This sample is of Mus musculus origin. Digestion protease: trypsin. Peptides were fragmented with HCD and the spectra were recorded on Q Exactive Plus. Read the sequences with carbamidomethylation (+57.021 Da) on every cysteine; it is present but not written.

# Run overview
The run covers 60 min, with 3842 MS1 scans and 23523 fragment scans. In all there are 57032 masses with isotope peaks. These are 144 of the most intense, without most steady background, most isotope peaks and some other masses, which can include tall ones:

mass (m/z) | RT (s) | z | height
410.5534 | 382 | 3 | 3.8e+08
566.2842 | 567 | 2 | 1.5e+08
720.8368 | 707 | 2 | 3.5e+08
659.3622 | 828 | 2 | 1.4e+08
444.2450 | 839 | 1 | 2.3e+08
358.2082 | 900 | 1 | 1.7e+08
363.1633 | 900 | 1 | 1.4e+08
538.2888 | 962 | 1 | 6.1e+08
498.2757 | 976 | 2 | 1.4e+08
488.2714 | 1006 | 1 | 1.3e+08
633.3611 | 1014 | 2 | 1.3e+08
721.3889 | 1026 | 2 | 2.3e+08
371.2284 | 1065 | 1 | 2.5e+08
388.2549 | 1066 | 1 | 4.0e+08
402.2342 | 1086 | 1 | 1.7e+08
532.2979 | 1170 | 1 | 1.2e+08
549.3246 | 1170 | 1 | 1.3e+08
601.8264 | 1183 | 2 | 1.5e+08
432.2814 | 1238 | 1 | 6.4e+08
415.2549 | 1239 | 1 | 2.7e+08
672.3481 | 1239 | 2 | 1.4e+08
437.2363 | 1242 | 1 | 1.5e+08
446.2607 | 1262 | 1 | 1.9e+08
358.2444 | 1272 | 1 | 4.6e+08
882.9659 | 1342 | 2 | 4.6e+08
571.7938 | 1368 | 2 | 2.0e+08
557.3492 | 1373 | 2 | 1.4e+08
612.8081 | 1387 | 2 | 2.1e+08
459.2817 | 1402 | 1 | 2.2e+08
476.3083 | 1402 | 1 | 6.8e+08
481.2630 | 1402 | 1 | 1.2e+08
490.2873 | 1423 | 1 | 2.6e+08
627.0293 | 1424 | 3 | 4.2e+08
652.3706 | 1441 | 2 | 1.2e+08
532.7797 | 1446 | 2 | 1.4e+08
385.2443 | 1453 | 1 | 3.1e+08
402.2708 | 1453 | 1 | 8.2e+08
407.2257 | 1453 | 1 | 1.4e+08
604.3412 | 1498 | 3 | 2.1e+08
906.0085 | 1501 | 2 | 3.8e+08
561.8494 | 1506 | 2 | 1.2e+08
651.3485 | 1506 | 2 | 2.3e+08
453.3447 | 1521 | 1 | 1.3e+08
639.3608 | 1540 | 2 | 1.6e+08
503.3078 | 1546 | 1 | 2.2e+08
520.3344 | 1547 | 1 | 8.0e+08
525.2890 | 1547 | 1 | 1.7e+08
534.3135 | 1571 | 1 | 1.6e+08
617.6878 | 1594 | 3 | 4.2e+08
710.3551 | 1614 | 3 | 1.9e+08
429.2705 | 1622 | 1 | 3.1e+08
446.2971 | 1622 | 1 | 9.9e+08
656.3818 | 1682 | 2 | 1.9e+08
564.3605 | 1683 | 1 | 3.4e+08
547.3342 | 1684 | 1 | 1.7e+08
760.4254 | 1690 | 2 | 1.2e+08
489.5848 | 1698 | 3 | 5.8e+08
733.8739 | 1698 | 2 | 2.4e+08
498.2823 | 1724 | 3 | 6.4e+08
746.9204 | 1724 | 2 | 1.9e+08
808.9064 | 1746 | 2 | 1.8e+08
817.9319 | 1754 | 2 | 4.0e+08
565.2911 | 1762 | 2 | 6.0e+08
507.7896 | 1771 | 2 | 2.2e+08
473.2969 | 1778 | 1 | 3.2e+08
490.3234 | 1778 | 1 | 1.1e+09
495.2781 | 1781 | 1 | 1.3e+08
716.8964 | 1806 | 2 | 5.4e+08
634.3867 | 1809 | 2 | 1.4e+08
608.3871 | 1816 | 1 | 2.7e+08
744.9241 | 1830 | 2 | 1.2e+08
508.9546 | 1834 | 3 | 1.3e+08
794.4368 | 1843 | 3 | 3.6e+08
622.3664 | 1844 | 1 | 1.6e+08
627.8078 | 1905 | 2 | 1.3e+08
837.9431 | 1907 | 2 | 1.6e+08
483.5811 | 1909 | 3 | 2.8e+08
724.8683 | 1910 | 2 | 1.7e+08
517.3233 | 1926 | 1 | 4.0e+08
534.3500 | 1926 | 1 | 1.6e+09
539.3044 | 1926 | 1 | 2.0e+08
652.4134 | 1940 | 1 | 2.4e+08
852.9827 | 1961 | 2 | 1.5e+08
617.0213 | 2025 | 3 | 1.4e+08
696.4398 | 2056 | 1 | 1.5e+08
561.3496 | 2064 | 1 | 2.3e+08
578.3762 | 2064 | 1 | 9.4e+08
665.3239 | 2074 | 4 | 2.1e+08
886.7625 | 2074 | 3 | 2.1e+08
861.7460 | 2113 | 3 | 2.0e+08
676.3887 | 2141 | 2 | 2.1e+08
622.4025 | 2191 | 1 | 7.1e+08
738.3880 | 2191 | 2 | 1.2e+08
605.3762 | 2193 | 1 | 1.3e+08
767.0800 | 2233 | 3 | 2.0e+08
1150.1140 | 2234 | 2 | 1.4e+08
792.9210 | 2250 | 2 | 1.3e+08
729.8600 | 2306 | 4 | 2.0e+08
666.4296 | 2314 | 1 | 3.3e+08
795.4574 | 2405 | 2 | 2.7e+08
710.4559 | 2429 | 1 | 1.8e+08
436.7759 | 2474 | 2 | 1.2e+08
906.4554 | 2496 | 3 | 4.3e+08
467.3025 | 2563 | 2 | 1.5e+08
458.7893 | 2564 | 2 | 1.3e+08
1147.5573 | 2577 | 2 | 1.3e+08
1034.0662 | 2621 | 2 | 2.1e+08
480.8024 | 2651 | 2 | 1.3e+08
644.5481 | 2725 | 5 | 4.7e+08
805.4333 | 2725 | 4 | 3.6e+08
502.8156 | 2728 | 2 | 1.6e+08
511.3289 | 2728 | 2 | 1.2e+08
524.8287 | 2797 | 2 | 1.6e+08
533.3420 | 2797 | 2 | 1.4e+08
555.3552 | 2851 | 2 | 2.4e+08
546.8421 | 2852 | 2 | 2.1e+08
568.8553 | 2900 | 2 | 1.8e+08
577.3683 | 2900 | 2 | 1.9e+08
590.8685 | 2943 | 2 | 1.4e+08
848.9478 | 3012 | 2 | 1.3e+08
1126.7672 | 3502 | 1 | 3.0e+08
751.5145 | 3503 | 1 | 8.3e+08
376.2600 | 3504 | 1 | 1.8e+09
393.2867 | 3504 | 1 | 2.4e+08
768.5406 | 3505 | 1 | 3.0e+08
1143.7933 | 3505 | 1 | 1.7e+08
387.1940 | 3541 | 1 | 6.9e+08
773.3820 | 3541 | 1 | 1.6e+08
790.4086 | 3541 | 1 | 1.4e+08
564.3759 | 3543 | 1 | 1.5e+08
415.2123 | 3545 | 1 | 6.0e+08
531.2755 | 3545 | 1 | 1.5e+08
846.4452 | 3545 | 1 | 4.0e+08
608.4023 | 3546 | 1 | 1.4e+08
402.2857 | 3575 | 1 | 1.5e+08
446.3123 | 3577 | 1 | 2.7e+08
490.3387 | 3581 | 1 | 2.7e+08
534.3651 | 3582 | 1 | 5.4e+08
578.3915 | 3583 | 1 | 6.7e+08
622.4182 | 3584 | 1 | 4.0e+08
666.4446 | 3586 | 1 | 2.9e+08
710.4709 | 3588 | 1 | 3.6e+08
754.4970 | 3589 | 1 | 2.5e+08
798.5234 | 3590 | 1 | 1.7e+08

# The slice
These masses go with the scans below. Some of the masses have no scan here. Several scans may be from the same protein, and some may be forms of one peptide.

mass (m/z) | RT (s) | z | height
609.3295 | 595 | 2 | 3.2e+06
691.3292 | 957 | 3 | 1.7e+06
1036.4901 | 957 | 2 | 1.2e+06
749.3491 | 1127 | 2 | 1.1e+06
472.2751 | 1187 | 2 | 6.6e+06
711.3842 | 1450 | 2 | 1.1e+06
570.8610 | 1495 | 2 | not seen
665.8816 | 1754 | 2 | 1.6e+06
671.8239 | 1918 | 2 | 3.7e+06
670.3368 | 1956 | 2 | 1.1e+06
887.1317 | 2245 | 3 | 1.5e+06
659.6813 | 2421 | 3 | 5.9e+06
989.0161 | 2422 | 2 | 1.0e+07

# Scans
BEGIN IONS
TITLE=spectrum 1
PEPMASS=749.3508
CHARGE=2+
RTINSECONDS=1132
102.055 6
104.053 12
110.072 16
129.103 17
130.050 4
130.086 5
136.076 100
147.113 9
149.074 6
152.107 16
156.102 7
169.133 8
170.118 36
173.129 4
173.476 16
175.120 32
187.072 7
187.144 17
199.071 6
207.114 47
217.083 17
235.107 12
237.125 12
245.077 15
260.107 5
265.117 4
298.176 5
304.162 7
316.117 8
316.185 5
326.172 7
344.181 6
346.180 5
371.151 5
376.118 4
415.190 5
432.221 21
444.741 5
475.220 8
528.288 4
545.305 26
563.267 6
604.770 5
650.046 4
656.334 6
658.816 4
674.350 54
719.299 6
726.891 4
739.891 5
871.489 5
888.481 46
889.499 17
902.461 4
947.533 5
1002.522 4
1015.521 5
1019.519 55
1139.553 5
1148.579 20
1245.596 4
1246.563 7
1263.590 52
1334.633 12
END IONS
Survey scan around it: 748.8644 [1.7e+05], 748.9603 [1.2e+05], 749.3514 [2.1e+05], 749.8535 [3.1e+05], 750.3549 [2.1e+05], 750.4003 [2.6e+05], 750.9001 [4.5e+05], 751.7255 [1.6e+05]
First choice: YADEMK[hydroxyisobutyryl]EIQER (very likely)
From: Transcriptional regulator protein Pur-beta (Purb, O35295)
Peak identities:
- Imm-Y, 136.08
- y7, 1019.52
- y5, 674.35
- y9, 1263.59
- a2, 207.11
- y6, 888.48
- y1, 175.12
- y4, 545.31
- y3, 432.22
- y8, 1148.58
- internal DE-CO, 217.08
- internal DE, 245.08
- b2, 235.11
- Imm-M, 104.05
- y10, 1334.63
- internal EMK[hydroxyisobutyryl], 475.22
- internal ADE, 316.12
- y9-NH3, 1246.56
- y2, 304.16
- internal AD, 187.07
- internal K[hydroxyisobutyryl]E-H2O, 326.17
- y5-H2O, 656.33
- internal K[hydroxyisobutyryl]E, 344.18
- Imm-E, 102.06
- internal MK[hydroxyisobutyryl], 346.18
- y6++, 444.74
- y3-NH3, 415.19
- internal K[hydroxyisobutyryl]E-CO, 316.19
- y9-H2O, 1245.60
- internal DEM, 376.12
- y10-H2O++, 658.82

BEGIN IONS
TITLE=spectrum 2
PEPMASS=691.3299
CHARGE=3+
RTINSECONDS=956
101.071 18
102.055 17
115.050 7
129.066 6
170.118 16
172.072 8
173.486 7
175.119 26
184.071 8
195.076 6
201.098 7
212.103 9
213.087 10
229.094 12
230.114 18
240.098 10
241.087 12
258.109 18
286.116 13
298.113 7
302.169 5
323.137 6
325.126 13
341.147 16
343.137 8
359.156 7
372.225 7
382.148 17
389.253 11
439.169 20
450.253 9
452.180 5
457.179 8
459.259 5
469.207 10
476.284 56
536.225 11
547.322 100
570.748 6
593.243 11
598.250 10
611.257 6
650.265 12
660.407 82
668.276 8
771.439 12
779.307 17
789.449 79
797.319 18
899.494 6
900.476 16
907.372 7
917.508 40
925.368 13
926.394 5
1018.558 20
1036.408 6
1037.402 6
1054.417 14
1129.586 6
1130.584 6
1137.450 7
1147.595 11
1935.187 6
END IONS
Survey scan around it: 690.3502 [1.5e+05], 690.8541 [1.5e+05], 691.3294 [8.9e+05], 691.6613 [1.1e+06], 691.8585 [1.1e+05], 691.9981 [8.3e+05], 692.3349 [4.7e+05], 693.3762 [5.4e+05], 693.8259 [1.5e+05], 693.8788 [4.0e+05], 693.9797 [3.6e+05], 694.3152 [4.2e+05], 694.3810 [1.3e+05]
First choice: GGGGGGGGPGGEQETQELASK[hydroxyisobutyryl]R (very likely)
From: Transcriptional regulator protein Pur-beta (Purb, O35295)
Peak identities:
- y4, 547.32
- y5, 660.41
- y6, 789.45
- y3, 476.28
- y7, 917.51
- y1, 175.12
- y8, 1018.56
- b8-H2O, 439.17
- internal TQ, 230.11
- internal EQ, 258.11
- b12, 797.32
- Imm-Q, 101.07
- b12-H2O, 779.31
- Imm-E, 102.06
- b7-H2O, 382.15
- internal PGGE, 341.15
- y7-NH3, 900.48
- b14, 1054.42
- b6-H2O, 325.13
- b13, 925.37
- b5, 286.12
- b4, 229.09
- y6-H2O, 771.44
- b11-H2O, 650.27
- b9-H2O, 536.23
- y2, 389.25
- y9, 1147.60
- b10-H2O, 593.24
- internal PGGEQ, 469.21
- internal EQ-H2O, 240.10
- internal PGGEQE, 598.25
- internal GGP, 212.10
- y7-H2O++, 450.25
- b3, 172.07
- b8, 457.18
- b11, 668.28
- b6, 343.14
- b13-H2O, 907.37
- internal QET, 359.16
- a4, 201.10
- y2-NH3, 372.23
- b15-H2O, 1137.45
- b2, 115.05
- y7-H2O, 899.49
- y9-NH3, 1130.58
- b10, 611.26
- b14-NH3, 1037.40
- b14-H2O, 1036.41
- y9-H2O, 1129.59
- y7++, 459.26

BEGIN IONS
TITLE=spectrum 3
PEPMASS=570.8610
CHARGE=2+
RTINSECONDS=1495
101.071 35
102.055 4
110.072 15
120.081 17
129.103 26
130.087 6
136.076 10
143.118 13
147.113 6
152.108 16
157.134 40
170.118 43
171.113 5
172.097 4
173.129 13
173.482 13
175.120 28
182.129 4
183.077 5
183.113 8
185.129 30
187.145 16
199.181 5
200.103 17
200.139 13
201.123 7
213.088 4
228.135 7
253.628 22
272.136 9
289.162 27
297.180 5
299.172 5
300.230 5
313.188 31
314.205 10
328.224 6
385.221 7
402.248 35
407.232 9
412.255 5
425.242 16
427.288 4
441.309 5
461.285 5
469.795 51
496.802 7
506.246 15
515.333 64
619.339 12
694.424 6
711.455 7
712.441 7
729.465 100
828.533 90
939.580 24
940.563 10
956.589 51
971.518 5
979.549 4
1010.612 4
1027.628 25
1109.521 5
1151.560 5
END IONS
First choice: LAQVK[hydroxyisobutyryl]LLNR (very likely)
From: ER membrane protein complex subunit 1 (Emc1, Q8C7X2)
Peak identities:
- y5, 729.47
- y6, 828.53
- y4, 515.33
- y7, 956.59
- a2, 157.13
- Imm-Q, 101.07
- y3, 402.25
- b3, 313.19
- b2, 185.13
- y1, 175.12
- y2, 289.16
- y8, 1027.63
- internal AQ, 200.10
- internal QV-CO, 200.14
- y2-NH3, 272.14
- y5-NH3, 712.44
- internal QV, 228.14
- y3-NH3, 385.22
- internal K[hydroxyisobutyryl]L, 328.22
- b4, 412.26
- internal AQV, 299.17
- internal K[hydroxyisobutyryl]LL, 441.31
- internal K[hydroxyisobutyryl]L-CO, 300.23
- y8-NH3, 1010.61

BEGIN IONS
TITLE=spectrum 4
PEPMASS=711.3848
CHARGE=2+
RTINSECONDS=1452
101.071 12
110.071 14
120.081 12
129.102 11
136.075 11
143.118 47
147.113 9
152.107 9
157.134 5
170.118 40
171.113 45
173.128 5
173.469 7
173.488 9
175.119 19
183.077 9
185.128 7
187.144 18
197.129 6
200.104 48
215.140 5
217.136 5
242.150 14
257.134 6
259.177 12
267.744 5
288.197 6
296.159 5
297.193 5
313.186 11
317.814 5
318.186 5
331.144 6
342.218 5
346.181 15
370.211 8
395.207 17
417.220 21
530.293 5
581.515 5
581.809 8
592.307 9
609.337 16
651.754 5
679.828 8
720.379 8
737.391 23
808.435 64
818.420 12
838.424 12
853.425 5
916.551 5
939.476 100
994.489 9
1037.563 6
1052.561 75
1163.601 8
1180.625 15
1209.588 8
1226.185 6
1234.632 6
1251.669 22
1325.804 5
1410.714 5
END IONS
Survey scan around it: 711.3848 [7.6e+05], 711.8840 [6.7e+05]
First choice: AVAQLMAQK[hydroxyisobutyryl]GYR (very likely)
From: 3-oxoacyl-[acyl-carrier-protein] reductase (Cbr4, Q91VT4)
Peak identities:
- y7, 939.48
- y8, 1052.56
- y6, 808.44
- internal AQ, 200.10
- a2, 143.12
- b2, 171.11
- y5, 737.39
- y10, 1251.67
- y1, 175.12
- y3, 395.21
- y4, 609.34
- y9, 1180.63
- b3, 242.15
- Imm-Q, 101.07
- Imm-Y, 136.08
- internal AQL, 313.19
- y4-NH3, 592.31
- y9-NH3, 1163.60
- y5-NH3, 720.38
- b4, 370.21
- y10-NH3, 1234.63
- internal MAQ, 331.14

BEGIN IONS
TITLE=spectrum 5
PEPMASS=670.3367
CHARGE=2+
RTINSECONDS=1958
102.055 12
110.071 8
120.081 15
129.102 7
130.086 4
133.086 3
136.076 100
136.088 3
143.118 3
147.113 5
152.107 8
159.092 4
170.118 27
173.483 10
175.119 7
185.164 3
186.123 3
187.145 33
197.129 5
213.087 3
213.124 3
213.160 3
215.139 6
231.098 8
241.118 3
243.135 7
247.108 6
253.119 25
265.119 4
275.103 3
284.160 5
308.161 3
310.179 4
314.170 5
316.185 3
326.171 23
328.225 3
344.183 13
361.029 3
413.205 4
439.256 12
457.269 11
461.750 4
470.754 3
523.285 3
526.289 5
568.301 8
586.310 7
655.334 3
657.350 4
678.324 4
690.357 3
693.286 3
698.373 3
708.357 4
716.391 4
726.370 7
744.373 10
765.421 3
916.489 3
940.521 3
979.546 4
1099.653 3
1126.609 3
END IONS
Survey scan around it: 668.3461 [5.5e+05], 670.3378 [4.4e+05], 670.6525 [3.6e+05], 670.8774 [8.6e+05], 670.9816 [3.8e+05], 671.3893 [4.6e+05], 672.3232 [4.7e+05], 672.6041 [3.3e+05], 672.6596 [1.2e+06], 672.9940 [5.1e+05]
First choice: EK[hydroxyisobutyryl]LEASITEYA (very likely)
From: Thioredoxin (Txn, P10639)
Peak identities:
- Imm-Y, 136.08
- internal IT-CO, 187.15
- y2, 253.12
- b2-H2O, 326.17
- b2, 344.18
- b3-H2O, 439.26
- a1, 102.06
- b3, 457.27
- b6, 744.37
- internal TE, 231.10
- b4-H2O, 568.30
- internal LE, 243.14
- b6-H2O, 726.37
- b4, 586.31
- internal IT, 215.14
- internal IT-H2O, 197.13
- internal LEA, 314.17
- b5, 657.35
- b8-H2O++, 470.75
- internal K[hydroxyisobutyryl]L, 328.23
- internal TE-H2O, 213.09
- a2, 316.19

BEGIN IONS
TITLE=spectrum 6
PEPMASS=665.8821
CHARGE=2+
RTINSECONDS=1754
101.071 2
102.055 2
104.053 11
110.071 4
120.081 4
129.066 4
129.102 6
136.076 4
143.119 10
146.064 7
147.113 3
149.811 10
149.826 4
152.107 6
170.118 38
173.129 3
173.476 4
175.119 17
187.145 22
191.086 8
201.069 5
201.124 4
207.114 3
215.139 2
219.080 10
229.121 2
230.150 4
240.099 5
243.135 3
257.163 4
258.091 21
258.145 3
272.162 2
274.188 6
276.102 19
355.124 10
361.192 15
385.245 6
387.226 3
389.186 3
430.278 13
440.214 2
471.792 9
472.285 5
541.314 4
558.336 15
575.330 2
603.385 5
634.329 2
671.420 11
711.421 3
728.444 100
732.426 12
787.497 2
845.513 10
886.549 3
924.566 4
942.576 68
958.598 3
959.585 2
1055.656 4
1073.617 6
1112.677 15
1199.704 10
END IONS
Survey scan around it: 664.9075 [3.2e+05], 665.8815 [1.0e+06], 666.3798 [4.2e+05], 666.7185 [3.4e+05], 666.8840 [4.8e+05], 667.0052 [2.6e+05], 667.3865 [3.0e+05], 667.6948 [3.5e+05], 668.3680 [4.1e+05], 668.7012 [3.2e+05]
First choice: MSGIK[hydroxyisobutyryl]GLQGVVR (very likely)
From: Protein EFR3 homolog B (Efr3b, Q6ZQ18)
Peak identities:
- y7, 728.44
- y8, 942.58
- b3-H2O, 258.09
- b3, 276.10
- y1, 175.12
- a4, 361.19
- y10, 1112.68
- y5, 558.34
- y4, 430.28
- Imm-M, 104.05
- y6, 671.42
- b2, 219.08
- y11, 1199.70
- y8++, 471.79
- a2, 191.09
- y2, 274.19
- internal GIK[hydroxyisobutyryl], 385.25
- b2-H2O, 201.07
- y2-NH3, 257.16
- y9, 1055.66
- y5-NH3, 541.31
- internal SGI, 258.15
- b4, 389.19
- y7-NH3, 711.42
- internal K[hydroxyisobutyryl]G, 272.16
- Imm-Q, 101.07

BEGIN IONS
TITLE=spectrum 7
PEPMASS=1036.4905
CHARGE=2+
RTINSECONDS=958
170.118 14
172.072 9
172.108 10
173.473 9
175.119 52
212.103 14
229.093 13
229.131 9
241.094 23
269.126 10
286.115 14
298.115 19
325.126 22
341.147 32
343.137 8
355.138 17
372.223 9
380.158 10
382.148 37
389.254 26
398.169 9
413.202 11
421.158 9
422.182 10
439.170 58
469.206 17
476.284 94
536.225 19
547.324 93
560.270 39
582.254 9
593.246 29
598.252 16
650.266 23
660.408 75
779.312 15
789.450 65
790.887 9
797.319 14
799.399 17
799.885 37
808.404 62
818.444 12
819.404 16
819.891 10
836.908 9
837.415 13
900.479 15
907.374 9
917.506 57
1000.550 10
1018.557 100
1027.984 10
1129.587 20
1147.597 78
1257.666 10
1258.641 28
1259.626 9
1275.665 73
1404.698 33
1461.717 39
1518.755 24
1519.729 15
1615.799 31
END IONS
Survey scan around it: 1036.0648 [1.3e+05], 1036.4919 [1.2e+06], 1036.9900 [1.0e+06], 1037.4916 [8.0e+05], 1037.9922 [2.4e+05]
The same neutral mass as scan 2, in a different charge state and at about the same time. Recurring here: scan 2's y2, y3, y4, y5, y6, y7, y8 and y9.
First choice: GGGGGGGGPGGEQETQELASK[hydroxyisobutyryl]R (very likely)
From: Transcriptional regulator protein Pur-beta (Purb, O35295)
Peak identities:
- y8, 1018.56
- y3, 476.28
- y4, 547.32
- y9, 1147.60
- y5, 660.41
- y10, 1275.67
- y6, 789.45
- y14++, 808.40
- b8-H2O, 439.17
- y7, 917.51
- y1, 175.12
- y12, 1461.72
- y14-NH3++, 799.89
- b7-H2O, 382.15
- y11, 1404.70
- internal PGGE, 341.15
- y14, 1615.80
- b10-H2O, 593.25
- y10-NH3, 1258.64
- y2, 389.25
- y13, 1518.76
- b11-H2O, 650.27
- b6-H2O, 325.13
- y9-H2O, 1129.59
- b9-H2O, 536.23
- internal PGGEQ, 469.21
- y14-H2O++, 799.40
- internal PGGEQE, 598.25
- b12-H2O, 779.31
- y7-NH3, 900.48
- internal GGP, 212.10
- b5, 286.12
- b12, 797.32
- b4, 229.09
- y15++ isotope, 837.42
- p-NH3++, 1027.98
- internal GGGP, 269.13
- y8-H2O, 1000.55
- b13-H2O, 907.37
- y15++, 836.91
- b3, 172.07
- y2-NH3, 372.22
- b6, 343.14

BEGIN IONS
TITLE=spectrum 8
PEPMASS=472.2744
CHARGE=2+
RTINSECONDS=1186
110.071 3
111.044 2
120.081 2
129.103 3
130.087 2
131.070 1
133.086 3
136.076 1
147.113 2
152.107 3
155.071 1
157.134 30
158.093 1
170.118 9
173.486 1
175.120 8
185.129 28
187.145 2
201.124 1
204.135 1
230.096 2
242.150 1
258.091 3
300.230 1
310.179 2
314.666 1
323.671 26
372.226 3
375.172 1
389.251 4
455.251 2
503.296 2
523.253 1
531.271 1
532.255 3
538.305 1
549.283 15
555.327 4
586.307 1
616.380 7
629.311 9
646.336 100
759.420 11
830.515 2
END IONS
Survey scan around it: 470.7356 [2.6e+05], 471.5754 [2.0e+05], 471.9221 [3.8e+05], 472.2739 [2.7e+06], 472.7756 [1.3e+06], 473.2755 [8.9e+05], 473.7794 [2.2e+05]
First choice: ALIPCK[hydroxyisobutyryl]R (very likely)
From: Mammalian ependymin-related protein 1 (Epdr1, Q99M71)
Peak identities:
- y4, 646.34
- a2, 157.13
- b2, 185.13
- y4++, 323.67
- y3, 549.28
- y5, 759.42
- y4-NH3, 629.31
- y1, 175.12
- y2, 389.25
- y3-NH3, 532.26
- internal PC, 258.09
- y2-NH3, 372.23
- internal PC-CO, 230.10
- y1-NH3, 158.09
- y3-H2O, 531.27
- internal CK[hydroxyisobutyryl], 375.17

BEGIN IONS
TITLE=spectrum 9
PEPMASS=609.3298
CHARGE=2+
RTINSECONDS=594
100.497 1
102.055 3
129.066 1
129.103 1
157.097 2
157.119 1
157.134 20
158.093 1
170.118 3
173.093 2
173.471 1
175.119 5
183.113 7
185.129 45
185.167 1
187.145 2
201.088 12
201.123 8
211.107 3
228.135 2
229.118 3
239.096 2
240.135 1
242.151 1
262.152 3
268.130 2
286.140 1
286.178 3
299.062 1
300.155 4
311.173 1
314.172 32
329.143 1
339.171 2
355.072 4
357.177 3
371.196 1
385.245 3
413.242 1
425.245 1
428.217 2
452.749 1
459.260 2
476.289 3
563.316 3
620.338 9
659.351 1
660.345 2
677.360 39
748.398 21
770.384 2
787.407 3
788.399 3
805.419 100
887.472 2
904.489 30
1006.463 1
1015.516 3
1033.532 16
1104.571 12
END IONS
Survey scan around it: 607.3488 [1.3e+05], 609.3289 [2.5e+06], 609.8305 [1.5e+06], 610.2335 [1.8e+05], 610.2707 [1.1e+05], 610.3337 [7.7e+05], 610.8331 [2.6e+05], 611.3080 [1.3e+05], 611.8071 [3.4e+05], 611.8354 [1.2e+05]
First choice: IAEVGAGGSK[hydroxyisobutyryl]SR (very likely)
From: Transcriptional regulator protein Pur-beta (Purb, O35295)
Peak identities:
- y8, 805.42
- b2, 185.13
- y6, 677.36
- b3, 314.17
- y9, 904.49
- y7, 748.40
- a2, 157.13
- y10, 1033.53
- y11, 1104.57
- internal AE, 201.09
- y5, 620.34
- internal EV-CO, 201.12
- y1, 175.12
- internal AEV, 300.16
- y4, 563.32
- y8-NH3, 788.40
- y10-H2O, 1015.52
- y2, 262.15
- a3, 286.18
- internal EV, 229.12
- internal EV-H2O, 211.11
- y8-H2O, 787.41
- internal AEVG, 357.18
- y3, 476.29
- a4, 385.25
- Imm-E, 102.06
- internal VG, 157.10
- internal EVG-H2O, 268.13
- internal AE-CO, 173.09
- internal VGA, 228.14
- y3-NH3, 459.26
- y6-H2O, 659.35
- internal EVG, 286.14
- b4, 413.24
- y9++, 452.75
- internal VG-CO, 129.10
- internal GA, 129.07
- y1-NH3, 158.09

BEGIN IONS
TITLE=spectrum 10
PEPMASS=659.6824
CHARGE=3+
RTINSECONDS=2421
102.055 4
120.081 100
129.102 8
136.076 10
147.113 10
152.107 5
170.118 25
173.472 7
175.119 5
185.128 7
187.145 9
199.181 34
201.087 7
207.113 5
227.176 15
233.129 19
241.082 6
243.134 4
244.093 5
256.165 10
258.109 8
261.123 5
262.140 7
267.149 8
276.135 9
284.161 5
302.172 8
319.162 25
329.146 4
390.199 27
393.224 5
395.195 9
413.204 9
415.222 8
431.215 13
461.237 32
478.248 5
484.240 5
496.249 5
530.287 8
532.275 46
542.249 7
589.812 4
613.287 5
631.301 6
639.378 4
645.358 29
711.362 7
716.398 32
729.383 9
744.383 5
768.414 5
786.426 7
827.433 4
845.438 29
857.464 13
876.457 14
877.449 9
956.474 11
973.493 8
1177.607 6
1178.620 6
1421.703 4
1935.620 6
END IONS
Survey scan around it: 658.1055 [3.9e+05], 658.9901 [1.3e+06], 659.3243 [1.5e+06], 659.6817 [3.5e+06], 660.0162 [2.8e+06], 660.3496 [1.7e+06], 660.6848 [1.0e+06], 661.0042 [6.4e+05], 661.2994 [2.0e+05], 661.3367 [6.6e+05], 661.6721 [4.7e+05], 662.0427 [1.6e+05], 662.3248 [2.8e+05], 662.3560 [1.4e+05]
First choice: LIESK[hydroxyisobutyryl]EAFQEALAAAGDK (very likely)
From: Thioredoxin (Txn, P10639)
Peak identities:
- Imm-F, 120.08
- y6, 532.28
- a2, 199.18
- y8, 716.40
- y5, 461.24
- y9, 845.44
- y7, 645.36
- y4, 390.20
- y3, 319.16
- b2, 227.18
- internal ESK[hydroxyisobutyryl], 431.22
- b7, 857.46
- y10-NH3, 956.47
- y1, 147.11
- internal ALA, 256.17
- internal ESK[hydroxyisobutyryl]-H2O, 413.20
- internal FQ, 276.14
- y1-H2O, 129.10
- internal QE, 258.11
- internal SK[hydroxyisobutyryl], 302.17
- internal K[hydroxyisobutyryl]EA, 415.22
- y10, 973.49
- y2, 262.14
- b6, 786.43
- internal AL, 185.13
- internal EA, 201.09
- internal AGD, 244.09
- y10-H2O++, 478.25
- b6-H2O, 768.41
- internal SK[hydroxyisobutyryl]-H2O, 284.16
- Imm-E, 102.06
- y9-H2O, 827.43
- internal QEA, 329.15
- internal IE, 243.13
- b5-H2O, 639.38

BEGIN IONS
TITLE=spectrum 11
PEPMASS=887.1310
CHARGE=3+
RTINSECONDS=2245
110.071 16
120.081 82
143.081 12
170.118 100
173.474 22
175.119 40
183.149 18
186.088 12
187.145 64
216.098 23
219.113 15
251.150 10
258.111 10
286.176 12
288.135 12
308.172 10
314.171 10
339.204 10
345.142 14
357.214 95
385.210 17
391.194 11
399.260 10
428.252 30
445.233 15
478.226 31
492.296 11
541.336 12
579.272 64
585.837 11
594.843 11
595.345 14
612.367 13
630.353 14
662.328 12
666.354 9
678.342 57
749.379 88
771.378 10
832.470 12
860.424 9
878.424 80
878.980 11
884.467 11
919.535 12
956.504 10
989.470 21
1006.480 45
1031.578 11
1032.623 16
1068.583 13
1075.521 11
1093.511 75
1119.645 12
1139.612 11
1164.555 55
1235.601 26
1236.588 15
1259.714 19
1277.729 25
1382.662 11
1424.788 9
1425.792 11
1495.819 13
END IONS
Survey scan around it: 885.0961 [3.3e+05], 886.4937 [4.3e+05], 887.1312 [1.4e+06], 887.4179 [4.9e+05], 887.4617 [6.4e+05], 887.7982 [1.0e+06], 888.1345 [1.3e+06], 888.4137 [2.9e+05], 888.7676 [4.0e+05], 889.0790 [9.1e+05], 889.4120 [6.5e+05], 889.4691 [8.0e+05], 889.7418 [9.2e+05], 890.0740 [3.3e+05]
First choice: AAK[hydroxyisobutyryl]ALALGHLSSAFAASQEAVTSSER (very likely)
From: GPI-anchor transamidase component PIGS (Pigs, Q6PD26)
Peak identities:
- b3, 357.21
- y7, 749.38
- Imm-F, 120.08
- y8, 878.42
- y10, 1093.51
- y5, 579.27
- y6, 678.34
- y11, 1164.56
- y9, 1006.48
- y1, 175.12
- y4, 478.23
- b4, 428.25
- y12, 1235.60
- b13, 1277.73
- internal SQ, 216.10
- b13-H2O, 1259.71
- Imm-H, 110.07
- b10, 1032.62
- internal AF, 219.11
- b6-NH3, 595.35
- b13-H2O++, 630.35
- internal SQE, 345.14
- b15, 1495.82
- b6, 612.37
- b2, 143.08
- b9, 919.54
- internal AK[hydroxyisobutyryl], 286.18
- b11, 1119.65
- b5, 541.34
- b12-H2O++, 594.84
- y13, 1382.66
- y3, 391.19
- b14 isotope, 1425.79
- internal K[hydroxyisobutyryl]AL, 399.26
- b3-H2O, 339.20
- internal HL, 251.15
- internal QE, 258.11
- internal LGH, 308.17
- b14, 1424.79

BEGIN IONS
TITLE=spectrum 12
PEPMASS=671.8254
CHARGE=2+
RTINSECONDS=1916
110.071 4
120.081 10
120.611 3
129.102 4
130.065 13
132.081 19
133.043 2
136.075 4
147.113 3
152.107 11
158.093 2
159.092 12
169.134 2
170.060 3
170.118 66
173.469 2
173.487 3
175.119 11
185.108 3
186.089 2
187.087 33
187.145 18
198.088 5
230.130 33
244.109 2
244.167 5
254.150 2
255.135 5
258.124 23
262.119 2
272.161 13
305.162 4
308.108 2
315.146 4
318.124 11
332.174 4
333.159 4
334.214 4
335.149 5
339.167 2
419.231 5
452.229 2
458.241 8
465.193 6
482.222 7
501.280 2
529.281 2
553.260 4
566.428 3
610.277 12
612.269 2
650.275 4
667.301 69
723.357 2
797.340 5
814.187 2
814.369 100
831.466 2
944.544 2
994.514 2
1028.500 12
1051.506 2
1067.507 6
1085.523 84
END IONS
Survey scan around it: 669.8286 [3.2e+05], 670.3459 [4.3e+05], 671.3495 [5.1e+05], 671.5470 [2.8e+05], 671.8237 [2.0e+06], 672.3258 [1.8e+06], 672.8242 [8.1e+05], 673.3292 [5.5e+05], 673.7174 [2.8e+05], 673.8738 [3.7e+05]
First choice: AWGK[hydroxyisobutyryl]FGGAFCR (very likely)
From: Transcriptional regulator protein Pur-beta (Purb, O35295)
Peak identities:
- y7, 814.37
- y9, 1085.52
- y6, 667.30
- a2, 230.13
- b2, 258.12
- internal GK[hydroxyisobutyryl], 272.16
- y5, 610.28
- Imm-W, 159.09
- y8, 1028.50
- y1, 175.12
- y2-NH3, 318.12
- Imm-F, 120.08
- internal WGK[hydroxyisobutyryl], 458.24
- y3, 482.22
- y3-NH3, 465.19
- y7-NH3, 797.34
- internal GK[hydroxyisobutyryl]F, 419.23
- y2, 335.15
- internal GK[hydroxyisobutyryl]-CO, 244.17
- y6-NH3, 650.28
- internal FGGA, 333.16
- y4, 553.26
- b3, 315.15
- a4, 501.28
- internal WG, 244.11
- b4, 529.28
- internal GGA, 186.09
- internal FGG, 262.12
- Imm-C(cam), 133.04
- internal FC, 308.11
- y1-NH3, 158.09

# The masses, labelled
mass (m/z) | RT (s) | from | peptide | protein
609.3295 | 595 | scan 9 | IAEVGAGGSK[hydroxyisobutyryl]SR | Purb
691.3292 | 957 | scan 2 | GGGGGGGGPGGEQETQELASK[hydroxyisobutyryl]R | Purb
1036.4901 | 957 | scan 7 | GGGGGGGGPGGEQETQELASK[hydroxyisobutyryl]R | Purb
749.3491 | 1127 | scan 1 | YADEMK[hydroxyisobutyryl]EIQER | Purb
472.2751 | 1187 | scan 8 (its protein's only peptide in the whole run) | ALIPCK[hydroxyisobutyryl]R | Epdr1 (rests on one peptide)
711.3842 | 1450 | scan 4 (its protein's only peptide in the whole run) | AVAQLMAQK[hydroxyisobutyryl]GYR | Cbr4 (rests on one peptide)
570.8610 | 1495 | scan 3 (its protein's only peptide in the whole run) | LAQVK[hydroxyisobutyryl]LLNR | Emc1 (rests on one peptide)
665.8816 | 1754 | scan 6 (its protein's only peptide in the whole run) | MSGIK[hydroxyisobutyryl]GLQGVVR | Efr3b (rests on one peptide)
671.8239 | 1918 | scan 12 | AWGK[hydroxyisobutyryl]FGGAFCR | Purb
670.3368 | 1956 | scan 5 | EK[hydroxyisobutyryl]LEASITEYA | Txn
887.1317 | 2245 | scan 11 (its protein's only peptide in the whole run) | AAK[hydroxyisobutyryl]ALALGHLSSAFAASQEAVTSSER | Pigs (rests on one peptide)
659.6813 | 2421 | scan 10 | LIESK[hydroxyisobutyryl]EAFQEALAAAGDK | Txn
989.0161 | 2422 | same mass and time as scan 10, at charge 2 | LIESK[hydroxyisobutyryl]EAFQEALAAAGDK | Txn

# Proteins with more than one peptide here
- Scans 1, 2, 7, 9 and 12: 4 peptides of Transcriptional regulator protein Pur-beta (Purb, O35295). These scans cover residues 29-50, 73-84 and 276-297 of its 324 residues.
- Scans 5 and 10: 2 peptides of Thioredoxin (Txn, P10639). These scans cover residues 4-21 and 95-105 of its 105 residues.